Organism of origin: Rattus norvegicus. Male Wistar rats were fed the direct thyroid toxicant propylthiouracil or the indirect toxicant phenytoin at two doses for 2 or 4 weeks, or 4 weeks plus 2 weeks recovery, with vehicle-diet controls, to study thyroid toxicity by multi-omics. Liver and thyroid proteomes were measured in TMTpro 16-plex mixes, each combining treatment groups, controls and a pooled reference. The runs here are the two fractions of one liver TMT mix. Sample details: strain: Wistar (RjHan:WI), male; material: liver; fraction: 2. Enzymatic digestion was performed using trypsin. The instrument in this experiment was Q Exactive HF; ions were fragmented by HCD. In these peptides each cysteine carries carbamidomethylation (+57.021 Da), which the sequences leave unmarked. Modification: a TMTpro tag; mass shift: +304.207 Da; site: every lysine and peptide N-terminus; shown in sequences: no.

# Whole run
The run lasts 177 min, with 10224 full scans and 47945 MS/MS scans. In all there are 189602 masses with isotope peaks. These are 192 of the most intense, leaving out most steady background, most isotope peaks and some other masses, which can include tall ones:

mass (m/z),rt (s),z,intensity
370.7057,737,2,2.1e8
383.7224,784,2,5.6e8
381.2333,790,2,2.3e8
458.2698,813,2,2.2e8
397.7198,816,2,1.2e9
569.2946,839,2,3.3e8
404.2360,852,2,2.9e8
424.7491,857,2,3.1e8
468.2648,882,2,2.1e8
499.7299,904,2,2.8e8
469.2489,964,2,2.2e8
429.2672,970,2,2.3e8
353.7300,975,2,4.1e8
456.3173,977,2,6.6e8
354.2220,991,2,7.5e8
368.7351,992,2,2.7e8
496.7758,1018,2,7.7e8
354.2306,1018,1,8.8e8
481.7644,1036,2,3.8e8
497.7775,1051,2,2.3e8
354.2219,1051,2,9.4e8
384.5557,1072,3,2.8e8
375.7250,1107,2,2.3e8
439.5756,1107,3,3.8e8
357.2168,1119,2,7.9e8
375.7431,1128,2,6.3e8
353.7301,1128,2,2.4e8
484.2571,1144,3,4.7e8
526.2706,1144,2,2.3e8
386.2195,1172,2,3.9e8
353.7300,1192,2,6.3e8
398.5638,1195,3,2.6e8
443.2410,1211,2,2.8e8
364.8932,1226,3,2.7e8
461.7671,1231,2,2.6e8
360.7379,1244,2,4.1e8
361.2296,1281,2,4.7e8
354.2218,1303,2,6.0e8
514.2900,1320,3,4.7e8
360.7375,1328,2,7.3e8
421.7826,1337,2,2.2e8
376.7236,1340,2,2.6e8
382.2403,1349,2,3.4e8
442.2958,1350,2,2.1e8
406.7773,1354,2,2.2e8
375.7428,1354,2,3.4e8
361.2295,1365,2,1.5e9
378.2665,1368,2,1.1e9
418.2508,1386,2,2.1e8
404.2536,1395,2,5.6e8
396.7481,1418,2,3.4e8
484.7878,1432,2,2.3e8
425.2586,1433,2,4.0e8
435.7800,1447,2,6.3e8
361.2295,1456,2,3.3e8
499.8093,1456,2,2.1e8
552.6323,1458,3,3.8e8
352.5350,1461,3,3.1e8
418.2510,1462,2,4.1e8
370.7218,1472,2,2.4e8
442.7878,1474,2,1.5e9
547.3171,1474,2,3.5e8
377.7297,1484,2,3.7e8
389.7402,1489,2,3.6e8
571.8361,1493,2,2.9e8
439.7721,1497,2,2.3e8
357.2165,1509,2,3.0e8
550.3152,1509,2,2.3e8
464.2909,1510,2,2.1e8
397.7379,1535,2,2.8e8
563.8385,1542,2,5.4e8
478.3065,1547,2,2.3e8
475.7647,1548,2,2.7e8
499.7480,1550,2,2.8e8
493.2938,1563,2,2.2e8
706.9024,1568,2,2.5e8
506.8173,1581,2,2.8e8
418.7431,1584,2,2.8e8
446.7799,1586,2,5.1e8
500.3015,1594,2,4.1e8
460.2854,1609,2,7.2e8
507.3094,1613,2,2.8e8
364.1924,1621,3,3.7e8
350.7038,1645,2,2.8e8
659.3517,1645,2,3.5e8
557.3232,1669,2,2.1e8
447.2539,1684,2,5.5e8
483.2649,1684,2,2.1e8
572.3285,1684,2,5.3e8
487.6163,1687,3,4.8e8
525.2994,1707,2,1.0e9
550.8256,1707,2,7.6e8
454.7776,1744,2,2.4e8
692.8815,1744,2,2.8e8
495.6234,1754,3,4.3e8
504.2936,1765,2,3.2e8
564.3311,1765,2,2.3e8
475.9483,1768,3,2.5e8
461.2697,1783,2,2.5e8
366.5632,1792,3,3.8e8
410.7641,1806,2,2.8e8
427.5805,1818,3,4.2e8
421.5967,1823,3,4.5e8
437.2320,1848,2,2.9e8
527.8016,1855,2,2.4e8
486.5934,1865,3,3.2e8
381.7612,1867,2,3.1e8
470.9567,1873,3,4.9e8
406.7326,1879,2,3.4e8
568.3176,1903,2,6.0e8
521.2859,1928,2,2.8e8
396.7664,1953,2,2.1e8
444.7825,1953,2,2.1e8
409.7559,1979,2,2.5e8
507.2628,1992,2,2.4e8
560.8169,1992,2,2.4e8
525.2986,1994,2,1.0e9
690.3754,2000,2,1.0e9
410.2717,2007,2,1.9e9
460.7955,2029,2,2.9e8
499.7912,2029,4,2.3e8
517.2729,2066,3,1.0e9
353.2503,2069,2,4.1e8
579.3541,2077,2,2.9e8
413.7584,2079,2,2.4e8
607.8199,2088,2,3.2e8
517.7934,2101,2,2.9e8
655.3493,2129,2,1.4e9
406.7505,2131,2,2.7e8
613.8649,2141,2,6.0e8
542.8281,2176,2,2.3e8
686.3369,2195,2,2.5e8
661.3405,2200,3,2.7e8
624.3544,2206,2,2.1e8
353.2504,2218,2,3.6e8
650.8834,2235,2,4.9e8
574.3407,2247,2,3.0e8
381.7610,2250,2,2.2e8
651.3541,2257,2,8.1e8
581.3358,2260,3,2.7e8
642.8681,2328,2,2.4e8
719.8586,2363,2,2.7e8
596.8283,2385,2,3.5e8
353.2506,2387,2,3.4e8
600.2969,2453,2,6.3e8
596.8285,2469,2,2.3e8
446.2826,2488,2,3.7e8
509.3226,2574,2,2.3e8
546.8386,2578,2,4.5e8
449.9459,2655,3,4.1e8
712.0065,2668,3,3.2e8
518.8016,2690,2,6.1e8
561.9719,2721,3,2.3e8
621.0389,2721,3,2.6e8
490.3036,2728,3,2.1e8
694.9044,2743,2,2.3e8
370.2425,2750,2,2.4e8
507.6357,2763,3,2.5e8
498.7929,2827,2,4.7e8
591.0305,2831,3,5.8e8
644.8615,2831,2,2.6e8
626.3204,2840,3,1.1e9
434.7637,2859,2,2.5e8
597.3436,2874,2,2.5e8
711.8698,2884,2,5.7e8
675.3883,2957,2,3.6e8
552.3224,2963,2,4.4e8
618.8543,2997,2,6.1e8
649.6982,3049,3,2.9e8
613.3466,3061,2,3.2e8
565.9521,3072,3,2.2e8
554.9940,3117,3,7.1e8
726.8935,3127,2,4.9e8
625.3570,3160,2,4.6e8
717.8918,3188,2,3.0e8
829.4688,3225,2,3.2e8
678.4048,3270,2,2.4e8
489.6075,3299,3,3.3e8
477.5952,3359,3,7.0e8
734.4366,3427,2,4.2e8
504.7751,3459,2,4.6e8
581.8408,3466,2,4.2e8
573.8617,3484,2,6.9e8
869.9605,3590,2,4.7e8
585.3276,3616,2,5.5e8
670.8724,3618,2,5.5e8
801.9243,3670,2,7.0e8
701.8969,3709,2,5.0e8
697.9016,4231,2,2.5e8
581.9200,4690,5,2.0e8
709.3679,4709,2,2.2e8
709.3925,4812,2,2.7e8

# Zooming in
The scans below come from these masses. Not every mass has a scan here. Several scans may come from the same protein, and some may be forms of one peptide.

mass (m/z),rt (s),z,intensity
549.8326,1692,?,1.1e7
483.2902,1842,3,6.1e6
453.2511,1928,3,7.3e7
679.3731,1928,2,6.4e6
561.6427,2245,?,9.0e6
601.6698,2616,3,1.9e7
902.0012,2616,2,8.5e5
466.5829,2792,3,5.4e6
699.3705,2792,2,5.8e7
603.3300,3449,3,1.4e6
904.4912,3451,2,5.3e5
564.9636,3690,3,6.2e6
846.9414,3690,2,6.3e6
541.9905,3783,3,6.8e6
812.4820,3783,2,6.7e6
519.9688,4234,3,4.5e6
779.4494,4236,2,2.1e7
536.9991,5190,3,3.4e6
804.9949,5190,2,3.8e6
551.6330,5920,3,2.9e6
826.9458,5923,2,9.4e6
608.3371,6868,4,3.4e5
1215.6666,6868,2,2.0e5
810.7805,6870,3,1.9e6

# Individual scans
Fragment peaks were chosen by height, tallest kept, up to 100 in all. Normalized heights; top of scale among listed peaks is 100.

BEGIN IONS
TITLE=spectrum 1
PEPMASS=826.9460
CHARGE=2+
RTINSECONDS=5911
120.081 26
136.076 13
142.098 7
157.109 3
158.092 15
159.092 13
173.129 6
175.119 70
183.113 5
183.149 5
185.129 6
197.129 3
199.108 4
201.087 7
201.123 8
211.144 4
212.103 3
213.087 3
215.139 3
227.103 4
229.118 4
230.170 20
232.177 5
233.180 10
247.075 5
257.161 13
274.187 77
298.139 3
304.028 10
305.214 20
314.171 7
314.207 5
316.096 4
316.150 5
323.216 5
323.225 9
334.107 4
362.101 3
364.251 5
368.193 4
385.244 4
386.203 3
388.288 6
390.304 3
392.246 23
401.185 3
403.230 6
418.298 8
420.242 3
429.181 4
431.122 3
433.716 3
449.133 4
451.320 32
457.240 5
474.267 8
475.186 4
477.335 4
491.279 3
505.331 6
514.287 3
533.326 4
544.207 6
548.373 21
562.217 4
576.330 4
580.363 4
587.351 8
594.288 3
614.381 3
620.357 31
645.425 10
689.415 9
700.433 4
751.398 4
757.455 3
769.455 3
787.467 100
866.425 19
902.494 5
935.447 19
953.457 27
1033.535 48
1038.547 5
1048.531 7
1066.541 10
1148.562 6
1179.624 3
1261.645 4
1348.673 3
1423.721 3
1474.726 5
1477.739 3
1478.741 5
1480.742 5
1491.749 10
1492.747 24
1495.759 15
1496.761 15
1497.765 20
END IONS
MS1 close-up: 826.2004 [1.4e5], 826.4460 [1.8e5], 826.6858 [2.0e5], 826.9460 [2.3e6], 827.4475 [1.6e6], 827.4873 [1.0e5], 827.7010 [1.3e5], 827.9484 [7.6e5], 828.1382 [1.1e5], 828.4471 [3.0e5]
What each peak is: {"y1-H2O": 157.109, "y1-NH3": 158.092, "internal-SI-CO": 173.129, "y1": 175.119, "internal-SI-H2O": 183.113, "internal-IA": 185.129, "internal-AE": 201.087, "internal-SI": 201.123, "internal-LD": 229.118, "internal-DM": 247.075, "y2-NH3": 257.161, "y2": 274.187, "internal-DSI-H2O": 298.139, "cleaved tag": 305.214, "internal-IAE": 314.171, "internal-SII": 314.207, "internal-MDS-H2O": 316.096, "internal-DSI": 316.150, "internal-MDS": 334.107, "internal-DMD": 362.101, "a1": 364.251, "internal-SIIA": 385.244, "y3-NH3": 386.203, "b1": 392.246, "y3": 403.230, "internal-DMDS": 449.133, "y4-NH3": 457.240, "y4": 474.267, "internal-LDMD": 475.186, "a2": 477.335, "b2": 505.331, "y5": 587.351, "b3": 620.357, "y6": 700.433, "b4": 751.398, "y7-H2O": 769.455, "y7": 787.467, "b5": 866.425, "y8": 902.494, "b6-H2O": 935.447, "b6": 953.457, "y9": 1033.535, "a7": 1038.547, "b7-H2O": 1048.531, "b7": 1066.541, "y10": 1148.562, "b8": 1179.624, "y11": 1261.645}
Call: SLDMDSIIAEVR
Conf.: confident

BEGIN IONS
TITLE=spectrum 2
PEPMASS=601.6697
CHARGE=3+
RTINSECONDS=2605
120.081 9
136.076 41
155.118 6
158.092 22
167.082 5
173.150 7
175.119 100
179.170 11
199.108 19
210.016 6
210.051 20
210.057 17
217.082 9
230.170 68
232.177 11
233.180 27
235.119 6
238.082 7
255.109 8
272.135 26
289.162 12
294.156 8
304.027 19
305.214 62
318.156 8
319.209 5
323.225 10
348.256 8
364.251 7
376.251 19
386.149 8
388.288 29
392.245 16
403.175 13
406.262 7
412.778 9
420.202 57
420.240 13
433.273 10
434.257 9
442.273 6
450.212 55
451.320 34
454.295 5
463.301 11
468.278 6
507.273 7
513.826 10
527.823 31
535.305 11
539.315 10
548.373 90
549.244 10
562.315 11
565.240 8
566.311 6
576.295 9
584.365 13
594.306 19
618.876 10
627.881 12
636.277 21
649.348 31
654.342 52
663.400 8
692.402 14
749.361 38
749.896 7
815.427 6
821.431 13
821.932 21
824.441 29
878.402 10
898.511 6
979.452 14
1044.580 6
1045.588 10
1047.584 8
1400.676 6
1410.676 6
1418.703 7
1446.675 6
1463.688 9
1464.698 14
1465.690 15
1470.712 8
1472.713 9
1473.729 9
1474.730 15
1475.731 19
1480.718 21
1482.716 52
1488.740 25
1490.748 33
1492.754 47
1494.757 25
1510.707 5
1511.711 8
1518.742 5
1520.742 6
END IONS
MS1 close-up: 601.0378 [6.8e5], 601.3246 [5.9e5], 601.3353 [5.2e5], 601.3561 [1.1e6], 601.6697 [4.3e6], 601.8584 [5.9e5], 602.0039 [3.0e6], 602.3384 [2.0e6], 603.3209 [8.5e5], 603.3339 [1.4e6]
What each peak is: {"y1-NH3": 158.092, "y1": 175.119, "y2-NH3": 272.135, "y2": 289.162, "cleaved tag": 305.214, "a1": 364.251, "b1": 392.245, "y3-NH3": 403.175, "b2^2": 412.778, "y3": 420.202, "b3-H2O^2": 454.295, "b3^2": 463.301, "b4^2": 527.823, "y4": 549.244, "b5^2": 584.365, "b6-H2O^2": 618.876, "b6^2": 627.881, "y5": 636.277, "internal-KTE": 663.400, "b7^2": 692.402, "y6": 749.361, "y7": 878.402, "y8": 979.452}
Call: SKTEISEMNR
Conf.: confident

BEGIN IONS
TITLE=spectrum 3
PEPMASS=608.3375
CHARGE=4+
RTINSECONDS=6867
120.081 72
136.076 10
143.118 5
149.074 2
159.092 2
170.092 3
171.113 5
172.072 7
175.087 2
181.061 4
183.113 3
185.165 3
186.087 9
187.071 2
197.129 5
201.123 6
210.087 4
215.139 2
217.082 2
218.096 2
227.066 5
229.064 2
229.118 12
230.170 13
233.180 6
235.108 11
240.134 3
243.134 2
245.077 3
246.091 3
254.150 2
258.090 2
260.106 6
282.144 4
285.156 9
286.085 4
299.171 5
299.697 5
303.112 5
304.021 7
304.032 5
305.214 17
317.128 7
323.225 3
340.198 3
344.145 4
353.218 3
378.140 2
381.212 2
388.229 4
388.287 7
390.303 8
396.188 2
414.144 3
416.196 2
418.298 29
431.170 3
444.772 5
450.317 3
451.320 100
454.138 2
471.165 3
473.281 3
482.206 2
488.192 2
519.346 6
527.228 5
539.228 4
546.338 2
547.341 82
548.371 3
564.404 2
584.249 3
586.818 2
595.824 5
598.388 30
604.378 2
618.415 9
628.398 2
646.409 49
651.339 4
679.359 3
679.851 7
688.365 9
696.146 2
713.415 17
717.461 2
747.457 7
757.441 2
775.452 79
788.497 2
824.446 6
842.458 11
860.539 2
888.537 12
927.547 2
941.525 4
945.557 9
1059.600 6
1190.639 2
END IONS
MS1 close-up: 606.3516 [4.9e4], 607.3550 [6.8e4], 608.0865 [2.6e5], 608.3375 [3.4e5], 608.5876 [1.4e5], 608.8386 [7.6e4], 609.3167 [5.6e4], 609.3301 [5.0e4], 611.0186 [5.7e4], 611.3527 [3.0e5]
What each peak is: {"immonium F": 120.081, "internal-LG-CO": 143.118, "internal-LG": 171.113, "internal-GN": 172.072, "internal-QG": 186.087, "internal-EV-CO": 201.123, "internal-EL-CO": 215.139, "internal-ED-CO": 217.082, "internal-NM-CO": 218.096, "internal-ED-H2O": 227.066, "internal-EV": 229.118, "internal-EL": 243.134, "internal-ED": 245.077, "internal-NM": 246.091, "internal-MQ": 260.106, "internal-LGN": 285.156, "internal-QGL": 299.171, "y2^2": 299.697, "internal-GNM": 303.112, "cleaved tag": 305.214, "internal-MQG": 317.128, "internal-VED": 344.145, "a1": 390.303, "internal-LGNM": 416.196, "b1": 418.298, "internal-GNMQ": 431.170, "y1": 451.320, "a2": 519.346, "b2": 547.341, "y2": 598.388, "a3": 618.415, "b3-H2O": 628.398, "b3": 646.409, "y3": 713.415, "a4": 747.457, "b4-H2O": 757.441, "b4": 775.452, "y4-H2O": 824.446, "y4": 842.458, "a5": 860.539, "b5": 888.537, "b6-H2O": 927.547, "y5": 941.525, "b6": 945.557, "b7": 1059.600, "b8": 1190.639}
Call: LEVELGNMQGLVEDFK selected as M+1
Conf.: confident

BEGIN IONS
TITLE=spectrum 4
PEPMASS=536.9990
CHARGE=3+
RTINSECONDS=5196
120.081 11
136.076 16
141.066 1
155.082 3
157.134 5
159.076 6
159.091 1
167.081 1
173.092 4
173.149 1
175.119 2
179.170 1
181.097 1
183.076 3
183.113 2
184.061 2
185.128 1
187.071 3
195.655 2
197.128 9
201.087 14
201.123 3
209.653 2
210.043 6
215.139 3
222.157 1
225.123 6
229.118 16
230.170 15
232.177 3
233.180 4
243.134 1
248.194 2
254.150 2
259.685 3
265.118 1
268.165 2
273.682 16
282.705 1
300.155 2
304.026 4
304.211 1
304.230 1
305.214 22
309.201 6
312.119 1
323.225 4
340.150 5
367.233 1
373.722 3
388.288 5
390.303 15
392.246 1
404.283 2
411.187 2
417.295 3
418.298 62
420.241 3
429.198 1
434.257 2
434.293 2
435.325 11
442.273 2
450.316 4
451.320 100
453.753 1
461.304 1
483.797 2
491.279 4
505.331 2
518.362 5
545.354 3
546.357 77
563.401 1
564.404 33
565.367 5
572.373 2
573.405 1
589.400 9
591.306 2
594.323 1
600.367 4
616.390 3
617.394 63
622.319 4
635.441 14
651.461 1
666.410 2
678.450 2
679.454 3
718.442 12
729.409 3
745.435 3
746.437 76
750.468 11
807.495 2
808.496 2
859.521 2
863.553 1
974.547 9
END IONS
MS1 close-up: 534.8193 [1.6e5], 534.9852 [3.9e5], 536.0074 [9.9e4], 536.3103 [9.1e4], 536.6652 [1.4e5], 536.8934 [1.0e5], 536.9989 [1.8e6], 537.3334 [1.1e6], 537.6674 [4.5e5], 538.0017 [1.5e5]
What each peak is: {"internal-AL-CO": 157.134, "internal-DA-CO": 159.076, "internal-AE-CO": 173.092, "internal-AE-H2O": 183.076, "internal-AL": 185.128, "internal-DA": 187.071, "internal-AE": 201.087, "internal-ID-CO": 201.123, "internal-EI-CO": 215.139, "internal-EI-H2O": 225.123, "internal-ID": 229.118, "internal-EI": 243.134, "y2^2": 282.705, "internal-IDA": 300.155, "cleaved tag": 305.214, "a1": 390.303, "b1": 418.298, "internal-AEID": 429.198, "y1-NH3": 434.293, "y1": 451.320, "a2": 518.362, "b2": 546.357, "y2": 564.404, "a3": 589.400, "b3-NH3": 600.367, "b3": 617.394, "y3": 635.441, "a4": 718.442, "b4-NH3": 729.409, "b4": 746.437, "y4": 750.468, "b5": 859.521, "y5": 863.553, "b6": 974.547}
Call: LQAEIDALK
Conf.: confident

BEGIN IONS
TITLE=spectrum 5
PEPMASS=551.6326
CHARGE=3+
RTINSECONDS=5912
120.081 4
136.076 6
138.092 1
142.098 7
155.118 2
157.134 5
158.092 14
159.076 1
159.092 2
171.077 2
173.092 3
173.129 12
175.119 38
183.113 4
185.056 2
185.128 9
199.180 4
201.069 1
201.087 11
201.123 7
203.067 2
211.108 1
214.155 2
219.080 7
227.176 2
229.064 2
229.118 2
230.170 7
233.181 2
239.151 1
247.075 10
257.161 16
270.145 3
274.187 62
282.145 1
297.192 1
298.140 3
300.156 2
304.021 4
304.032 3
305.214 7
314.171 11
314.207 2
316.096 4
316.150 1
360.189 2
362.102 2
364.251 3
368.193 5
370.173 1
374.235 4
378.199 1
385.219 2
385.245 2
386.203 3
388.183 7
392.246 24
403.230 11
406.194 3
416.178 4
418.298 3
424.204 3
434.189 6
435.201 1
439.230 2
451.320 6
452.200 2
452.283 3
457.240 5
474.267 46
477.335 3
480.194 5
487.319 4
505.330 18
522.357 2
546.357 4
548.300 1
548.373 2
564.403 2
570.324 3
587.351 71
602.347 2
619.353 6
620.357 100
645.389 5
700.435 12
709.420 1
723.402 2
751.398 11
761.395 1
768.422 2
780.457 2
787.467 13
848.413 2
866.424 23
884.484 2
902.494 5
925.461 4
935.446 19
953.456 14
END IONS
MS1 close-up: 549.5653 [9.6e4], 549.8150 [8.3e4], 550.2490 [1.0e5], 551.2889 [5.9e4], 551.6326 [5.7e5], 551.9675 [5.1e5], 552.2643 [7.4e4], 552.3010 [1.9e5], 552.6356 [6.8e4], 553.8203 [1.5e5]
The same neutral mass as scan 1, at another charge and at about the same time. Recurring here: scan 1's y1, y2, y3, y4, y5, y6, y7 and y8.
What each peak is: {"internal-IA-CO": 157.134, "y1-NH3": 158.092, "internal-AE-CO": 173.092, "internal-SI-CO": 173.129, "y1": 175.119, "internal-SI-H2O": 183.113, "internal-DS-H2O": 185.056, "internal-IA": 185.128, "internal-II-CO": 199.180, "internal-AE": 201.087, "internal-SI": 201.123, "internal-DS": 203.067, "internal-DM-CO": 219.080, "internal-II": 227.176, "internal-LD": 229.118, "internal-DM": 247.075, "y2-NH3": 257.161, "y2": 274.187, "internal-AEV-H2O": 282.145, "internal-DSI-H2O": 298.140, "internal-AEV": 300.156, "cleaved tag": 305.214, "internal-IAE": 314.171, "internal-SII": 314.207, "internal-DSI": 316.150, "internal-DMD": 362.102, "a1": 364.251, "y3-H2O": 385.219, "internal-SIIA": 385.245, "y3-NH3": 386.203, "b1": 392.246, "y3": 403.230, "y4-NH3": 457.240, "y4": 474.267, "a2": 477.335, "b2-H2O": 487.319, "b2": 505.330, "y5-NH3": 570.324, "y5": 587.351, "b3-H2O": 602.347, "b3": 620.357, "y6": 700.435, "a4": 723.402, "b4": 751.398, "y7": 787.467, "b5-H2O": 848.413, "b5": 866.424, "y8-H2O": 884.484, "y8": 902.494, "a6": 925.461, "b6-H2O": 935.446, "b6": 953.456}
Call: SLDMDSIIAEVR
Conf.: confident

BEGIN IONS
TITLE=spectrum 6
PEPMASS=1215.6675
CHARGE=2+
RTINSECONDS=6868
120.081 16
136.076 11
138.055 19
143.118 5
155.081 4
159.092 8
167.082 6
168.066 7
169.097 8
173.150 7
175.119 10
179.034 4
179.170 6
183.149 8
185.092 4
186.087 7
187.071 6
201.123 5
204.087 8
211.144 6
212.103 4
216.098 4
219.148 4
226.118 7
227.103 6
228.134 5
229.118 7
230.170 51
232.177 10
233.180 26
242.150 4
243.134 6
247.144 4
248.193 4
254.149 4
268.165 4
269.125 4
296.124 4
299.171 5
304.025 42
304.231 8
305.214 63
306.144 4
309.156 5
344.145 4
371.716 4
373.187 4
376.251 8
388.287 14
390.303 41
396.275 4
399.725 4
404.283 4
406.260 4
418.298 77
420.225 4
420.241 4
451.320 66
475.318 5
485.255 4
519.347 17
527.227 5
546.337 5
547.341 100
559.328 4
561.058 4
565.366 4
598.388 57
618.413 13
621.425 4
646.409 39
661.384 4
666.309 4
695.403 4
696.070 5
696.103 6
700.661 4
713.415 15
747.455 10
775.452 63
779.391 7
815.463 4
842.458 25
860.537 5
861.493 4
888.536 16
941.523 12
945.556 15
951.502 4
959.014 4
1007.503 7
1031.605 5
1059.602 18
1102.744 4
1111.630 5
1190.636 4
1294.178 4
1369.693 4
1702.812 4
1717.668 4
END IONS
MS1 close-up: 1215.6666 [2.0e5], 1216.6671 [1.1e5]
What each peak is: {"immonium F": 120.081, "internal-QG": 186.087, "internal-EV-CO": 201.123, "internal-EV": 229.118, "internal-EL": 243.134, "internal-QGL": 299.171, "cleaved tag": 305.214, "internal-VED": 344.145, "a1": 390.303, "b1": 418.298, "y1": 451.320, "a2": 519.347, "b2": 547.341, "y2": 598.388, "a3": 618.413, "b3": 646.409, "y3-H2O": 695.403, "y3": 713.415, "a4": 747.455, "b4": 775.452, "y4": 842.458, "a5": 860.537, "b5": 888.536, "y5": 941.523, "b6": 945.556, "a7": 1031.605, "b7": 1059.602, "y7": 1111.630, "b8": 1190.636}
Call: LEVELGNMQGLVEDFK selected as M+1
Conf.: confident

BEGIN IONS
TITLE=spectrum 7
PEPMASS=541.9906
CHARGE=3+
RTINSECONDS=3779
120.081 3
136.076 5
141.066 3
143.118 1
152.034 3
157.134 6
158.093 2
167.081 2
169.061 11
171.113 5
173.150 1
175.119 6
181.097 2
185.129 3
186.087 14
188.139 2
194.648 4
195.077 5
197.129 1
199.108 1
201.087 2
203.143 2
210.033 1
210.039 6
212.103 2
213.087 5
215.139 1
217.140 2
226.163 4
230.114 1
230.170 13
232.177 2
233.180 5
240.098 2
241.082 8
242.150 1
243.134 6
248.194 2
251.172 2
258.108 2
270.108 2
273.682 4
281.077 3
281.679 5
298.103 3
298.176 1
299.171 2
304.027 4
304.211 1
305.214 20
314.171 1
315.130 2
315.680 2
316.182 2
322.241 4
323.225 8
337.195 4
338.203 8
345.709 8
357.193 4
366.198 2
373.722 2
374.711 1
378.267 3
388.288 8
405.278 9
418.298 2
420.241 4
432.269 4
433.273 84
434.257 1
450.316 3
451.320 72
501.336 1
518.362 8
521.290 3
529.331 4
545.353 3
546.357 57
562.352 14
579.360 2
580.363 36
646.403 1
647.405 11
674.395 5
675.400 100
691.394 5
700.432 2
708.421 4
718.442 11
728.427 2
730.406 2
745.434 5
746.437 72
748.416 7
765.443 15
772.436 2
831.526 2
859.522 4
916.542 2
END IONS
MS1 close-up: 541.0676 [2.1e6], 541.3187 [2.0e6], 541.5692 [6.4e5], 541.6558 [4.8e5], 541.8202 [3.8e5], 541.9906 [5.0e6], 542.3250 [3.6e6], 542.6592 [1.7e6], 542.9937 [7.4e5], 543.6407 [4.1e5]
What each peak is: {"internal-LG-CO": 143.118, "internal-AL-CO": 157.134, "internal-GQ-CO": 158.093, "internal-LG": 171.113, "internal-AL": 185.129, "internal-GQ": 186.087, "internal-EA": 201.087, "internal-LE-CO": 215.139, "y1^2": 226.163, "internal-QE-CO": 230.114, "internal-QE-H2O": 240.098, "internal-ALG": 242.150, "internal-LE": 243.134, "internal-QE": 258.108, "y2-H2O^2": 281.679, "internal-LGQ": 299.171, "cleaved tag": 305.214, "internal-LEA": 314.171, "internal-GQE": 315.130, "y3-H2O^2": 345.709, "y4-NH3^2": 374.711, "a1": 405.278, "b1": 433.273, "y1": 451.320, "a2": 518.362, "b2-NH3": 529.331, "b2": 546.357, "y2-H2O": 562.352, "y2": 580.363, "a3": 647.405, "b3": 675.400, "y3-NH3": 691.394, "y3": 708.421, "a4": 718.442, "b4-H2O": 728.427, "b4": 746.437, "y4-NH3": 748.416, "y4": 765.443, "a5": 831.526, "b5": 859.522, "b6": 916.542}
Call: QLEALGQEK
Conf.: confident

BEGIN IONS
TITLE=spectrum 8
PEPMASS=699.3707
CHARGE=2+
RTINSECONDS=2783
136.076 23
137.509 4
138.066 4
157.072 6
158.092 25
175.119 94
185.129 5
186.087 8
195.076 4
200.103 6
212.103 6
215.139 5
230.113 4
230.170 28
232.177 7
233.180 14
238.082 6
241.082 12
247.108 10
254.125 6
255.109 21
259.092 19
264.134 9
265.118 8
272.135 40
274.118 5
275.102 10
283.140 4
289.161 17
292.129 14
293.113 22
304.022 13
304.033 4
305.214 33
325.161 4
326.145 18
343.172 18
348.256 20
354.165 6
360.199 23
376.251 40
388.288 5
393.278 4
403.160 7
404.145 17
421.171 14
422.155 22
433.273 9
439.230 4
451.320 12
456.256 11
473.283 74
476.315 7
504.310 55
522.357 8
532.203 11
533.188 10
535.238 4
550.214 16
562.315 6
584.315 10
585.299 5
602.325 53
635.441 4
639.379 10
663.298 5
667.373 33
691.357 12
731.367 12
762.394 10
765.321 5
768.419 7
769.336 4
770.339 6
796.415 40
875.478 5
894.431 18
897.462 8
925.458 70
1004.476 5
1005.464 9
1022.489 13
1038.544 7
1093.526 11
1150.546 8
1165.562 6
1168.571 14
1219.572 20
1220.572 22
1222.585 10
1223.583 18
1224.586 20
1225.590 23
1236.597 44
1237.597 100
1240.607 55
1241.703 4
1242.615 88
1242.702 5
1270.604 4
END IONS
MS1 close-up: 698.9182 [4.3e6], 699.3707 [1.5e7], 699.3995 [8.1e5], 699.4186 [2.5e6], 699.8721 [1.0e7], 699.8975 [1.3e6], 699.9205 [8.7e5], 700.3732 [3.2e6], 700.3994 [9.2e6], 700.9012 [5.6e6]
What each peak is: {"immonium Y": 136.076, "y1-NH3": 158.092, "y1": 175.119, "internal-IA": 185.129, "internal-AN": 186.087, "internal-EE-H2O": 241.082, "internal-EE": 259.092, "internal-QY-CO": 264.134, "internal-YE-CO": 265.118, "y2-NH3": 272.135, "internal-YE-H2O": 275.102, "y2": 289.161, "internal-QY": 292.129, "internal-YE": 293.113, "cleaved tag": 305.214, "y3-NH3": 343.172, "a1": 348.256, "y3": 360.199, "b1": 376.251, "internal-QYE-H2O": 403.160, "internal-YEE-H2O": 404.145, "internal-QYE": 421.171, "internal-YEE": 422.155, "y4-NH3": 456.256, "y4": 473.283, "a2": 476.315, "b2": 504.310, "internal-YEEI": 535.238, "internal-QYEE": 550.214, "y5-H2O": 584.315, "y5-NH3": 585.299, "y5": 602.325, "a3": 639.379, "b3": 667.373, "y6": 731.367, "a4": 768.419, "b4": 796.415, "y7": 894.431, "a5": 897.462, "b5": 925.458, "y8-H2O": 1004.476, "y8-NH3": 1005.464, "y8": 1022.489, "b6": 1038.544}
Call: AQYEEIANR
Conf.: confident

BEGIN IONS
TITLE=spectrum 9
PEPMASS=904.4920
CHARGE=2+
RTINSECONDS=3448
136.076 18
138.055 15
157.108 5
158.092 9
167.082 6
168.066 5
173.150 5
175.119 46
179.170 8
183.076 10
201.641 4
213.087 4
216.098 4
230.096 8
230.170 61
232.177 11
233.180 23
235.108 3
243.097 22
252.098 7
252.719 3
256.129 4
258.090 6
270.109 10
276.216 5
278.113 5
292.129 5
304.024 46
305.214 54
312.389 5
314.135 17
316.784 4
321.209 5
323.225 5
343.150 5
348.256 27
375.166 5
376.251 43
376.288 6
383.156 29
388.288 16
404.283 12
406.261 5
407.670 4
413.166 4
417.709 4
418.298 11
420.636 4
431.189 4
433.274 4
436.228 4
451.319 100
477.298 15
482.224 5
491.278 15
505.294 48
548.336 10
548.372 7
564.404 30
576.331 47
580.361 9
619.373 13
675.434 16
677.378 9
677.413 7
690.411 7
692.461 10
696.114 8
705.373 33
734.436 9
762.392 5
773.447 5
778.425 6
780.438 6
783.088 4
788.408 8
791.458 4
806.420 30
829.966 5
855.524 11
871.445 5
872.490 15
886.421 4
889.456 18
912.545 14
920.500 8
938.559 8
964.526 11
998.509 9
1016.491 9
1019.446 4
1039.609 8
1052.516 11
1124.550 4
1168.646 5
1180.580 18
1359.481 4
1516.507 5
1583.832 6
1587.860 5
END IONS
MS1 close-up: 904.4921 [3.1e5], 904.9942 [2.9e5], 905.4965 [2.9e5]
What each peak is: {"immonium Y": 136.076, "cleaved tag": 305.214, "a1": 348.256, "b1": 376.251, "y1": 451.319, "a2": 477.298, "b2": 505.294, "a3": 548.336, "y2": 564.404, "b3": 576.331, "y3-NH3": 675.434, "a4": 677.378, "y3": 692.461, "b4": 705.373, "a5": 778.425, "b5-H2O": 788.408, "b5": 806.420, "y4": 855.524, "precursor-CH4SO^2": 872.490, "b6-CH4SO": 889.456, "y5-CH4SO": 938.559, "y6-CH4SO": 1039.609, "b7-CH4SO": 1052.516, "y7-CH4SO": 1168.646, "b8-CH4SO": 1180.580}
Call: AEAETM[Oxidation]YQIK
Conf.: confident

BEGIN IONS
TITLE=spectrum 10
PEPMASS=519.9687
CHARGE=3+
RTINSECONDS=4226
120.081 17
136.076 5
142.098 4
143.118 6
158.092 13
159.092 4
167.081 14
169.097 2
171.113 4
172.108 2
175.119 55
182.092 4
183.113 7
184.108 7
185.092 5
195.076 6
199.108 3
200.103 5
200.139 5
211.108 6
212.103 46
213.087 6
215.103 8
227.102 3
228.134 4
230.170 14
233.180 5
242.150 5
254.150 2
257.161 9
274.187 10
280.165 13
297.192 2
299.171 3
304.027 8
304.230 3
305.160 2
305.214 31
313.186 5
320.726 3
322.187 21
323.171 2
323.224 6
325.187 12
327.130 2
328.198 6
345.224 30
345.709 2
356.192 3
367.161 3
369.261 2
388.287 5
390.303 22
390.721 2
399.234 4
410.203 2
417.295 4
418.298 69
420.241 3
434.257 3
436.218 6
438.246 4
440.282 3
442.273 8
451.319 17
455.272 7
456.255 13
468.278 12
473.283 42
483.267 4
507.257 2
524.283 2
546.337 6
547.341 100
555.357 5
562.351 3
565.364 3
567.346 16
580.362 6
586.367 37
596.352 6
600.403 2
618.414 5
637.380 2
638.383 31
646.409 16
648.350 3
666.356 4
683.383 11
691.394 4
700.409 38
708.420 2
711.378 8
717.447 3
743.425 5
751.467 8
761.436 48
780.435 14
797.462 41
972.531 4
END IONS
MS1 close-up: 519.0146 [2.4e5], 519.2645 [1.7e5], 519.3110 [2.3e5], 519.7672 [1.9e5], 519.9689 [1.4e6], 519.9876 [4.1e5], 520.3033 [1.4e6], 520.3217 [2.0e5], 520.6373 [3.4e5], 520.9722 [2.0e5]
What each peak is: {"internal-AV-CO": 143.118, "y1-NH3": 158.092, "internal-AV": 171.113, "internal-QA-CO": 172.108, "y1": 175.119, "internal-PN-CO": 184.108, "internal-DP-CO": 185.092, "internal-QA": 200.103, "internal-NI-CO": 200.139, "internal-PN": 212.103, "internal-DP": 213.087, "internal-VD": 215.103, "internal-NI": 228.134, "internal-IQ": 242.150, "y2-NH3": 257.161, "y2": 274.187, "internal-QAV": 299.171, "cleaved tag": 305.214, "internal-IQA": 313.186, "internal-PNI": 325.187, "internal-DPN": 327.130, "y3-NH3": 328.198, "y3": 345.224, "internal-NIQ": 356.192, "a1": 390.303, "y7-NH3^2": 390.721, "y7^2": 399.234, "b1": 418.298, "y4-H2O": 455.272, "y4-NH3": 456.255, "y4": 473.283, "internal-PNIQA": 524.283, "b2": 547.341, "y5": 586.367, "a3": 618.414, "b3": 646.409, "y6-NH3": 683.383, "y6": 700.409, "b4-H2O": 743.425, "b4": 761.436, "y7-NH3": 780.435, "y7": 797.462, "b6": 972.531}
Call: LEVDPNIQAVR
Conf.: confident

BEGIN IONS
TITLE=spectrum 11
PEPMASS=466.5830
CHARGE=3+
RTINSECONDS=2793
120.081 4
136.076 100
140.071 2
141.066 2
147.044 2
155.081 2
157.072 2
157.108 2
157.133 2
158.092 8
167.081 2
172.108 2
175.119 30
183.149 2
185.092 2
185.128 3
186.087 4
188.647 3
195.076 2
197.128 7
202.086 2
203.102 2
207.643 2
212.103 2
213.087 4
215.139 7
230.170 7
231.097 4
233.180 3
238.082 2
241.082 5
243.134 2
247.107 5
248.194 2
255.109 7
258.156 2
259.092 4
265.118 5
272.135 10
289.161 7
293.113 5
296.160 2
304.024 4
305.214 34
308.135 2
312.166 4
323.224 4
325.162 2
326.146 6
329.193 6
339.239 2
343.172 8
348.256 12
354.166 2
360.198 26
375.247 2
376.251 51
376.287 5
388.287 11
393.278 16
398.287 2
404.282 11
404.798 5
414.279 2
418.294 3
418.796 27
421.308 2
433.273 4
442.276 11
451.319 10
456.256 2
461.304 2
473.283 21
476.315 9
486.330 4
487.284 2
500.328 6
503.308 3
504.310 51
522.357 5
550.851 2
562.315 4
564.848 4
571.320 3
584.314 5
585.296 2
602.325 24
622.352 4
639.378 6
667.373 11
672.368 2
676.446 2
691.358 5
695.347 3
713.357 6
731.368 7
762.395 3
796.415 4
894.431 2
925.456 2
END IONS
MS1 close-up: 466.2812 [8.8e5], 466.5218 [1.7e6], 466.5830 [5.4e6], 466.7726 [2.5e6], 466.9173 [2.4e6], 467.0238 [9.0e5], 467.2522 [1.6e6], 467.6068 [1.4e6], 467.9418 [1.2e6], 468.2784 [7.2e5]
The same neutral mass as scan 8, at another charge and at about the same time. Shared peaks include scan 8's b5, y1, y2, y3, y4, y5, y6 and y7.
What each peak is: {"immonium Y": 136.076, "y1-H2O": 157.108, "internal-IA-CO": 157.133, "y1-NH3": 158.092, "y1": 175.119, "internal-IA": 185.128, "internal-AN": 186.087, "internal-EI-CO": 215.139, "internal-EE-CO": 231.097, "internal-EE-H2O": 241.082, "internal-EI": 243.134, "internal-EE": 259.092, "internal-YE-CO": 265.118, "y2-NH3": 272.135, "y2": 289.161, "internal-YE": 293.113, "cleaved tag": 305.214, "y3-NH3": 343.172, "a1": 348.256, "y3": 360.198, "b1": 376.251, "y4-NH3": 456.256, "y4": 473.283, "a2": 476.315, "b2-NH3": 487.284, "b2": 504.310, "y5-H2O": 584.314, "y5-NH3": 585.296, "y5": 602.325, "a3": 639.378, "b3": 667.373, "y6-H2O": 713.357, "y6": 731.368, "b4": 796.415, "y7": 894.431, "b5": 925.456}
Call: AQYEEIANR
Conf.: confident

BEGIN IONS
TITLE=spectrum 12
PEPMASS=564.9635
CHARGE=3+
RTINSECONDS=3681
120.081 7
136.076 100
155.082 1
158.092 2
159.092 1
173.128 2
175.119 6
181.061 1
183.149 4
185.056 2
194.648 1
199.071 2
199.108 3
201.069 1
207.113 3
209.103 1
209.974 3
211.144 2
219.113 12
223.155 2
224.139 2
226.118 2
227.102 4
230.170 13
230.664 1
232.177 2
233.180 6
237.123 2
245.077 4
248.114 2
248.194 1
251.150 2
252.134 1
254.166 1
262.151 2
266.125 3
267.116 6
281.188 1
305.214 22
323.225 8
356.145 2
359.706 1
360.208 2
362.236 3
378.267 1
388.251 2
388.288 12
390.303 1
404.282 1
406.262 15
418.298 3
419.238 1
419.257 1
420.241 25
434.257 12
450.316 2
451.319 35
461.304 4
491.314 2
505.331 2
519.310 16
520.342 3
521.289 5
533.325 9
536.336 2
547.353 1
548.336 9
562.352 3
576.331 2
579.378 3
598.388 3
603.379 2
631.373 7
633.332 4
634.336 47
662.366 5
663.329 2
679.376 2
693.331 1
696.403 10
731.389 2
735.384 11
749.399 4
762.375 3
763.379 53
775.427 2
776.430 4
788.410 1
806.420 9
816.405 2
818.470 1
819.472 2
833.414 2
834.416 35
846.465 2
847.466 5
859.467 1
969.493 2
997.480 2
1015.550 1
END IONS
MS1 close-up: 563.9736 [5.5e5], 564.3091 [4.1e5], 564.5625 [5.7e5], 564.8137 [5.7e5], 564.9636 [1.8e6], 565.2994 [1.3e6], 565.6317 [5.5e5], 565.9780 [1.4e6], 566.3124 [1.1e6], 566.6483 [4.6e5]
What each peak is: {"immonium Y": 136.076, "internal-DE": 245.077, "cleaved tag": 305.214, "b1": 420.241, "y1": 451.319, "a2": 491.314, "b2": 519.310, "y2-H2O": 547.353, "y2-NH3": 548.336, "b3": 634.336, "y3-NH3": 679.376, "y3": 696.403, "a4": 735.384, "b4": 763.379, "a5": 806.420, "b5-H2O": 816.405, "b5": 834.416, "y4": 859.467, "b6": 997.480}
Call: DVDEAYMNK
Conf.: confident

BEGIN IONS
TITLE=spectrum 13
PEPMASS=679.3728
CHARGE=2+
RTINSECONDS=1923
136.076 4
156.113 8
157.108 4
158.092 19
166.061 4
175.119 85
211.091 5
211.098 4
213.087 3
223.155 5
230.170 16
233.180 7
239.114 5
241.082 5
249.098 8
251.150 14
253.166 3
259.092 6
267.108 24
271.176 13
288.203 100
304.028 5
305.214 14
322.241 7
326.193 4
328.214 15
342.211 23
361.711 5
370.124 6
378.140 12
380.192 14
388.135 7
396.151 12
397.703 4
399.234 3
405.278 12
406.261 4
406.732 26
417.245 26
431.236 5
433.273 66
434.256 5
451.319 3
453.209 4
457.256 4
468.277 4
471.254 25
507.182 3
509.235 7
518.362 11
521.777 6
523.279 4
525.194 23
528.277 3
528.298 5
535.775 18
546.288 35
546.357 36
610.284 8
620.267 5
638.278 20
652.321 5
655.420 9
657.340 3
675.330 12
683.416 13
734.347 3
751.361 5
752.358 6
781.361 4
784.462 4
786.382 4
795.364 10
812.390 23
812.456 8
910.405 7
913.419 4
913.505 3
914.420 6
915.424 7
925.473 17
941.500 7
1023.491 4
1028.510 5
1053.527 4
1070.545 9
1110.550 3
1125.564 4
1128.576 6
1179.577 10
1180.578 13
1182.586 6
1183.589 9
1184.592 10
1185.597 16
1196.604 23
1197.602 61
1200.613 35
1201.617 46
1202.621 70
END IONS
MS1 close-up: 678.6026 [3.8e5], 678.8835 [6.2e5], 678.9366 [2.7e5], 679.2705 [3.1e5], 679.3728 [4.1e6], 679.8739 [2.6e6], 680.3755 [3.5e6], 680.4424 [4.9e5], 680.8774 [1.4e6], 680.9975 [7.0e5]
What each peak is: {"y1-H2O": 157.108, "y1-NH3": 158.092, "y1": 175.119, "internal-IH-CO": 223.155, "internal-HE-CO": 239.114, "internal-EE-H2O": 241.082, "internal-HE-H2O": 249.098, "internal-IH": 251.150, "internal-EE": 259.092, "internal-HE": 267.108, "y2-NH3": 271.176, "y2": 288.203, "cleaved tag": 305.214, "internal-EEE-H2O": 370.124, "internal-HEE-H2O": 378.140, "internal-IHE": 380.192, "internal-EEE": 388.135, "internal-HEE": 396.151, "y3-H2O": 399.234, "a1": 405.278, "b4^2": 406.732, "y3": 417.245, "b1": 433.273, "b5^2": 471.254, "internal-IHEE": 509.235, "a2": 518.362, "internal-HEEE": 525.194, "y4-H2O": 528.277, "b6^2": 535.775, "y4": 546.288, "b2": 546.357, "a3": 655.420, "y5": 675.330, "b3": 683.416, "a4": 784.462, "y6-NH3": 795.364, "y6": 812.390, "b4": 812.456, "a5": 913.505, "y7": 925.473, "b5": 941.500, "b6": 1070.545}
Call: QIHEEEIR
Conf.: confident

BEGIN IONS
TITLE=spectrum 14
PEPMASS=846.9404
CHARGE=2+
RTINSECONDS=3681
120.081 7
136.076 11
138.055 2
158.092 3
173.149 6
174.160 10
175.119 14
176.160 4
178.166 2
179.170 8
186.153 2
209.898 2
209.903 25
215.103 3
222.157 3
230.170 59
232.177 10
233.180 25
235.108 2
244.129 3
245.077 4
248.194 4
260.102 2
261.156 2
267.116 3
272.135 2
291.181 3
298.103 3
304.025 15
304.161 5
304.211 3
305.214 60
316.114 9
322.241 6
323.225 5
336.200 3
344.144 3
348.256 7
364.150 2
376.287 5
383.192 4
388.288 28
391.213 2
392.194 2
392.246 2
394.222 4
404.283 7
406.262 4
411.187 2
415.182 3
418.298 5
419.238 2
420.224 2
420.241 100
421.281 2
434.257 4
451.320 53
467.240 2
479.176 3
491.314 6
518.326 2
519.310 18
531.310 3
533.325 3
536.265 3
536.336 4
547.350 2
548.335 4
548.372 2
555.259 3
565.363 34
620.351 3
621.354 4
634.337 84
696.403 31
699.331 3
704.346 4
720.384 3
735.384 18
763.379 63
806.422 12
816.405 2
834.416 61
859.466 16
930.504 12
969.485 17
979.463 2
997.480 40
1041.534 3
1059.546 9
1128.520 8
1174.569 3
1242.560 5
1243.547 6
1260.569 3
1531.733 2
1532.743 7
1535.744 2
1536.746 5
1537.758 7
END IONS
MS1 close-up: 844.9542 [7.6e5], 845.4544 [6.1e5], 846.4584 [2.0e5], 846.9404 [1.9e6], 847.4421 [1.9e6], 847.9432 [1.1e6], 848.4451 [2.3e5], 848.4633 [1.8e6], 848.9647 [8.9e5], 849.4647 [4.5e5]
The same neutral mass as scan 12, at another charge and at about the same time. Recurring here: scan 12's b2, b3, b4, b5, b6, y1, y3 and y4.
What each peak is: {"immonium Y": 136.076, "internal-VD": 215.103, "internal-AY": 235.108, "internal-DE": 245.077, "internal-DEA-H2O": 298.103, "cleaved tag": 305.214, "internal-DEA": 316.114, "internal-VDE": 344.144, "internal-EAY": 364.150, "a1": 392.246, "internal-VDEA": 415.182, "b1": 420.241, "y1": 451.320, "internal-DEAY": 479.176, "a2": 491.314, "b2": 519.310, "y2-H2O": 547.350, "y2-NH3": 548.335, "y2": 565.363, "b3": 634.337, "y3": 696.403, "a4": 735.384, "b4": 763.379, "a5": 806.422, "b5-H2O": 816.405, "b5": 834.416, "y4": 859.466, "y5": 930.504, "a6": 969.485, "b6-H2O": 979.463, "b6": 997.480, "y6-H2O": 1041.534, "y6": 1059.546, "b7": 1128.520, "y7": 1174.569, "b8": 1242.560}
Call: DVDEAYMNK
Conf.: confident

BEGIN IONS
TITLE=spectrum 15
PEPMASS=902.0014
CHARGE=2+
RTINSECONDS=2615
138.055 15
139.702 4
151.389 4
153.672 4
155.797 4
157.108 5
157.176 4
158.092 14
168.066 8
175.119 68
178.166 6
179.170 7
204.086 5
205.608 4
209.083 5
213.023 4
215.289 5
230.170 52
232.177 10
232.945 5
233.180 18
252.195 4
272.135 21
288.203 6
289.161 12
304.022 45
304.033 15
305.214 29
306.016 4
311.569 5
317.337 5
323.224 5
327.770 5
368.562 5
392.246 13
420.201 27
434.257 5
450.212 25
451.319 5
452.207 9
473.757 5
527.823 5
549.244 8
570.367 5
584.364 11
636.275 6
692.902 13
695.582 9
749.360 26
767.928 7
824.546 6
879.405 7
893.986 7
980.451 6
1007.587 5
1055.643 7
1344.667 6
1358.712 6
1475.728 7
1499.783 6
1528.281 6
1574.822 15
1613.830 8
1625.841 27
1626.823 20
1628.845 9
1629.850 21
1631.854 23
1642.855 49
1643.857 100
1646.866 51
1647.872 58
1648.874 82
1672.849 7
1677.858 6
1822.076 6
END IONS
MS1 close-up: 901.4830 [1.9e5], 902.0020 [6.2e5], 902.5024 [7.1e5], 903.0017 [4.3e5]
Same neutral mass as scan 2, at another charge and at about the same time. The peaks in common include scan 2's b1, b5^2, y1, y2, y3, y4, y5 and y6.
What each peak is: {"y1-H2O": 157.108, "y1-NH3": 158.092, "y1": 175.119, "y2-NH3": 272.135, "y2": 289.161, "cleaved tag": 305.214, "b1": 392.246, "y3": 420.201, "y4": 549.244, "b5^2": 584.364, "y5": 636.275, "y6": 749.360, "b2": 824.546}
Call: SKTEISEMNR
Conf.: confident

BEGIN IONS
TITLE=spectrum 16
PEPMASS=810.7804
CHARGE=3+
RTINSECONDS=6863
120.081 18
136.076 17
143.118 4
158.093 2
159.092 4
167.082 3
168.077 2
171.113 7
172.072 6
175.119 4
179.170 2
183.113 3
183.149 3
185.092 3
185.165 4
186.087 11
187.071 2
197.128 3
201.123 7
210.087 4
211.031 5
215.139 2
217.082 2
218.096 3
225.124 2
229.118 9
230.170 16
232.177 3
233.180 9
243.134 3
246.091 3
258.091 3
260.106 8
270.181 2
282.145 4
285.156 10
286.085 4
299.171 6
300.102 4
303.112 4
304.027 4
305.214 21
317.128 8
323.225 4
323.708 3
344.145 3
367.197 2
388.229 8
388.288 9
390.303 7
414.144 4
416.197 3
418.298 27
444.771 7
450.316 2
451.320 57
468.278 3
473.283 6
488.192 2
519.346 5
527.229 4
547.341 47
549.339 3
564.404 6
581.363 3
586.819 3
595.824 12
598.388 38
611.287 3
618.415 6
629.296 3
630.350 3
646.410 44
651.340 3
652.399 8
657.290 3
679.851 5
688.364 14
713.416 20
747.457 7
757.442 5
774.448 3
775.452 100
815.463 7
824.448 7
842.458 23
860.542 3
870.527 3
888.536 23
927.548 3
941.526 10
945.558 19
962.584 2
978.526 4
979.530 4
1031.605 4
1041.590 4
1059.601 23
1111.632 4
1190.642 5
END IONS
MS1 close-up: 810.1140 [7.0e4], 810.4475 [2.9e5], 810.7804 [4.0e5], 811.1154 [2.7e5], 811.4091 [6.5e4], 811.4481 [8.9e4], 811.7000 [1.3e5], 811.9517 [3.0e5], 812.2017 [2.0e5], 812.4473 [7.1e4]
What each peak is: {"immonium F": 120.081, "internal-LG-CO": 143.118, "internal-QG-CO": 158.093, "internal-LG": 171.113, "internal-GN": 172.072, "internal-QG": 186.087, "internal-EV-CO": 201.123, "internal-EL-CO": 215.139, "internal-NM-CO": 218.096, "internal-EL-H2O": 225.124, "internal-EV": 229.118, "internal-EL": 243.134, "internal-NM": 246.091, "internal-MQ": 260.106, "internal-GLV": 270.181, "internal-LGN": 285.156, "internal-QGL": 299.171, "internal-GNM": 303.112, "cleaved tag": 305.214, "internal-MQG": 317.128, "internal-VED": 344.145, "a1": 390.303, "internal-LGNM": 416.197, "b1": 418.298, "y1": 451.320, "a2": 519.346, "b2": 547.341, "y2-NH3": 581.363, "y2": 598.388, "a3": 618.415, "b3": 646.410, "y3": 713.416, "a4": 747.457, "b4-H2O": 757.442, "b4": 775.452, "y4-H2O": 824.448, "y4": 842.458, "a5": 860.542, "b5-H2O": 870.527, "b5": 888.536, "b6-H2O": 927.548, "y5": 941.526, "b6": 945.558, "a7": 1031.605, "b7-H2O": 1041.590, "b7": 1059.601, "y7": 1111.632, "b8": 1190.642}
Call: LEVELGNMQGLVEDFK selected as M+1
Conf.: confident

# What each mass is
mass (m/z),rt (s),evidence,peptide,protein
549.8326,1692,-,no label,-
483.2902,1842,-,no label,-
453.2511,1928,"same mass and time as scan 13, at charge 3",QIHEEEIR,Krt8 (or a close relative)
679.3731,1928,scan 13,QIHEEEIR,Krt8 (or a close relative)
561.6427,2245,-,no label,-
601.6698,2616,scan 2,SKTEISEMNR,Krt8 (or a close relative)
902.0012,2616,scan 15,SKTEISEMNR,Krt8 (or a close relative)
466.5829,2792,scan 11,AQYEEIANR,Krt8 (or a close relative)
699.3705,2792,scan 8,AQYEEIANR,Krt8 (or a close relative)
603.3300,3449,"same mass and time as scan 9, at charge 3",AEAETM[Oxidation]YQIK,Krt8 (or a close relative)
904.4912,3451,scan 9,AEAETM[Oxidation]YQIK,Krt8 (or a close relative)
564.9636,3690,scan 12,DVDEAYMNK,Krt8 (or a close relative)
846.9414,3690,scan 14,DVDEAYMNK,Krt8 (or a close relative)
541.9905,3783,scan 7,QLEALGQEK,Krt8 (or a close relative)
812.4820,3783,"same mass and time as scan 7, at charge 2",QLEALGQEK,Krt8 (or a close relative)
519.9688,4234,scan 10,LEVDPNIQAVR,Krt8 (or a close relative)
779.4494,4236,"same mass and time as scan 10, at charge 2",LEVDPNIQAVR,Krt8 (or a close relative)
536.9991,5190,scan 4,LQAEIDALK,Krt8 (or a close relative)
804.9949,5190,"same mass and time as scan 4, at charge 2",LQAEIDALK,Krt8 (or a close relative)
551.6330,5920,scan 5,SLDMDSIIAEVR,Krt8 (or a close relative)
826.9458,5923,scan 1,SLDMDSIIAEVR,Krt8 (or a close relative)
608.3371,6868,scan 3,LEVELGNMQGLVEDFK selected as M+1,Krt8 (or a close relative)
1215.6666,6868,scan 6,LEVELGNMQGLVEDFK selected as M+1,Krt8 (or a close relative)
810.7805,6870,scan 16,LEVELGNMQGLVEDFK selected as M+1,Krt8 (or a close relative)

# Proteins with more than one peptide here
- Scans 1, 2, 3, 4, 5, 6, 7, 8, 9, 10, 11, 12, 13, 14, 15 and 16: 10 peptides of Keratin, type II cytoskeletal 8 (Krt8, Q10758). These scans cover residues 78-88, 150-158, 161-176, 199-207, 226-233, 253-273, 276-285, 303-312 and 317-325 of its 483 residues.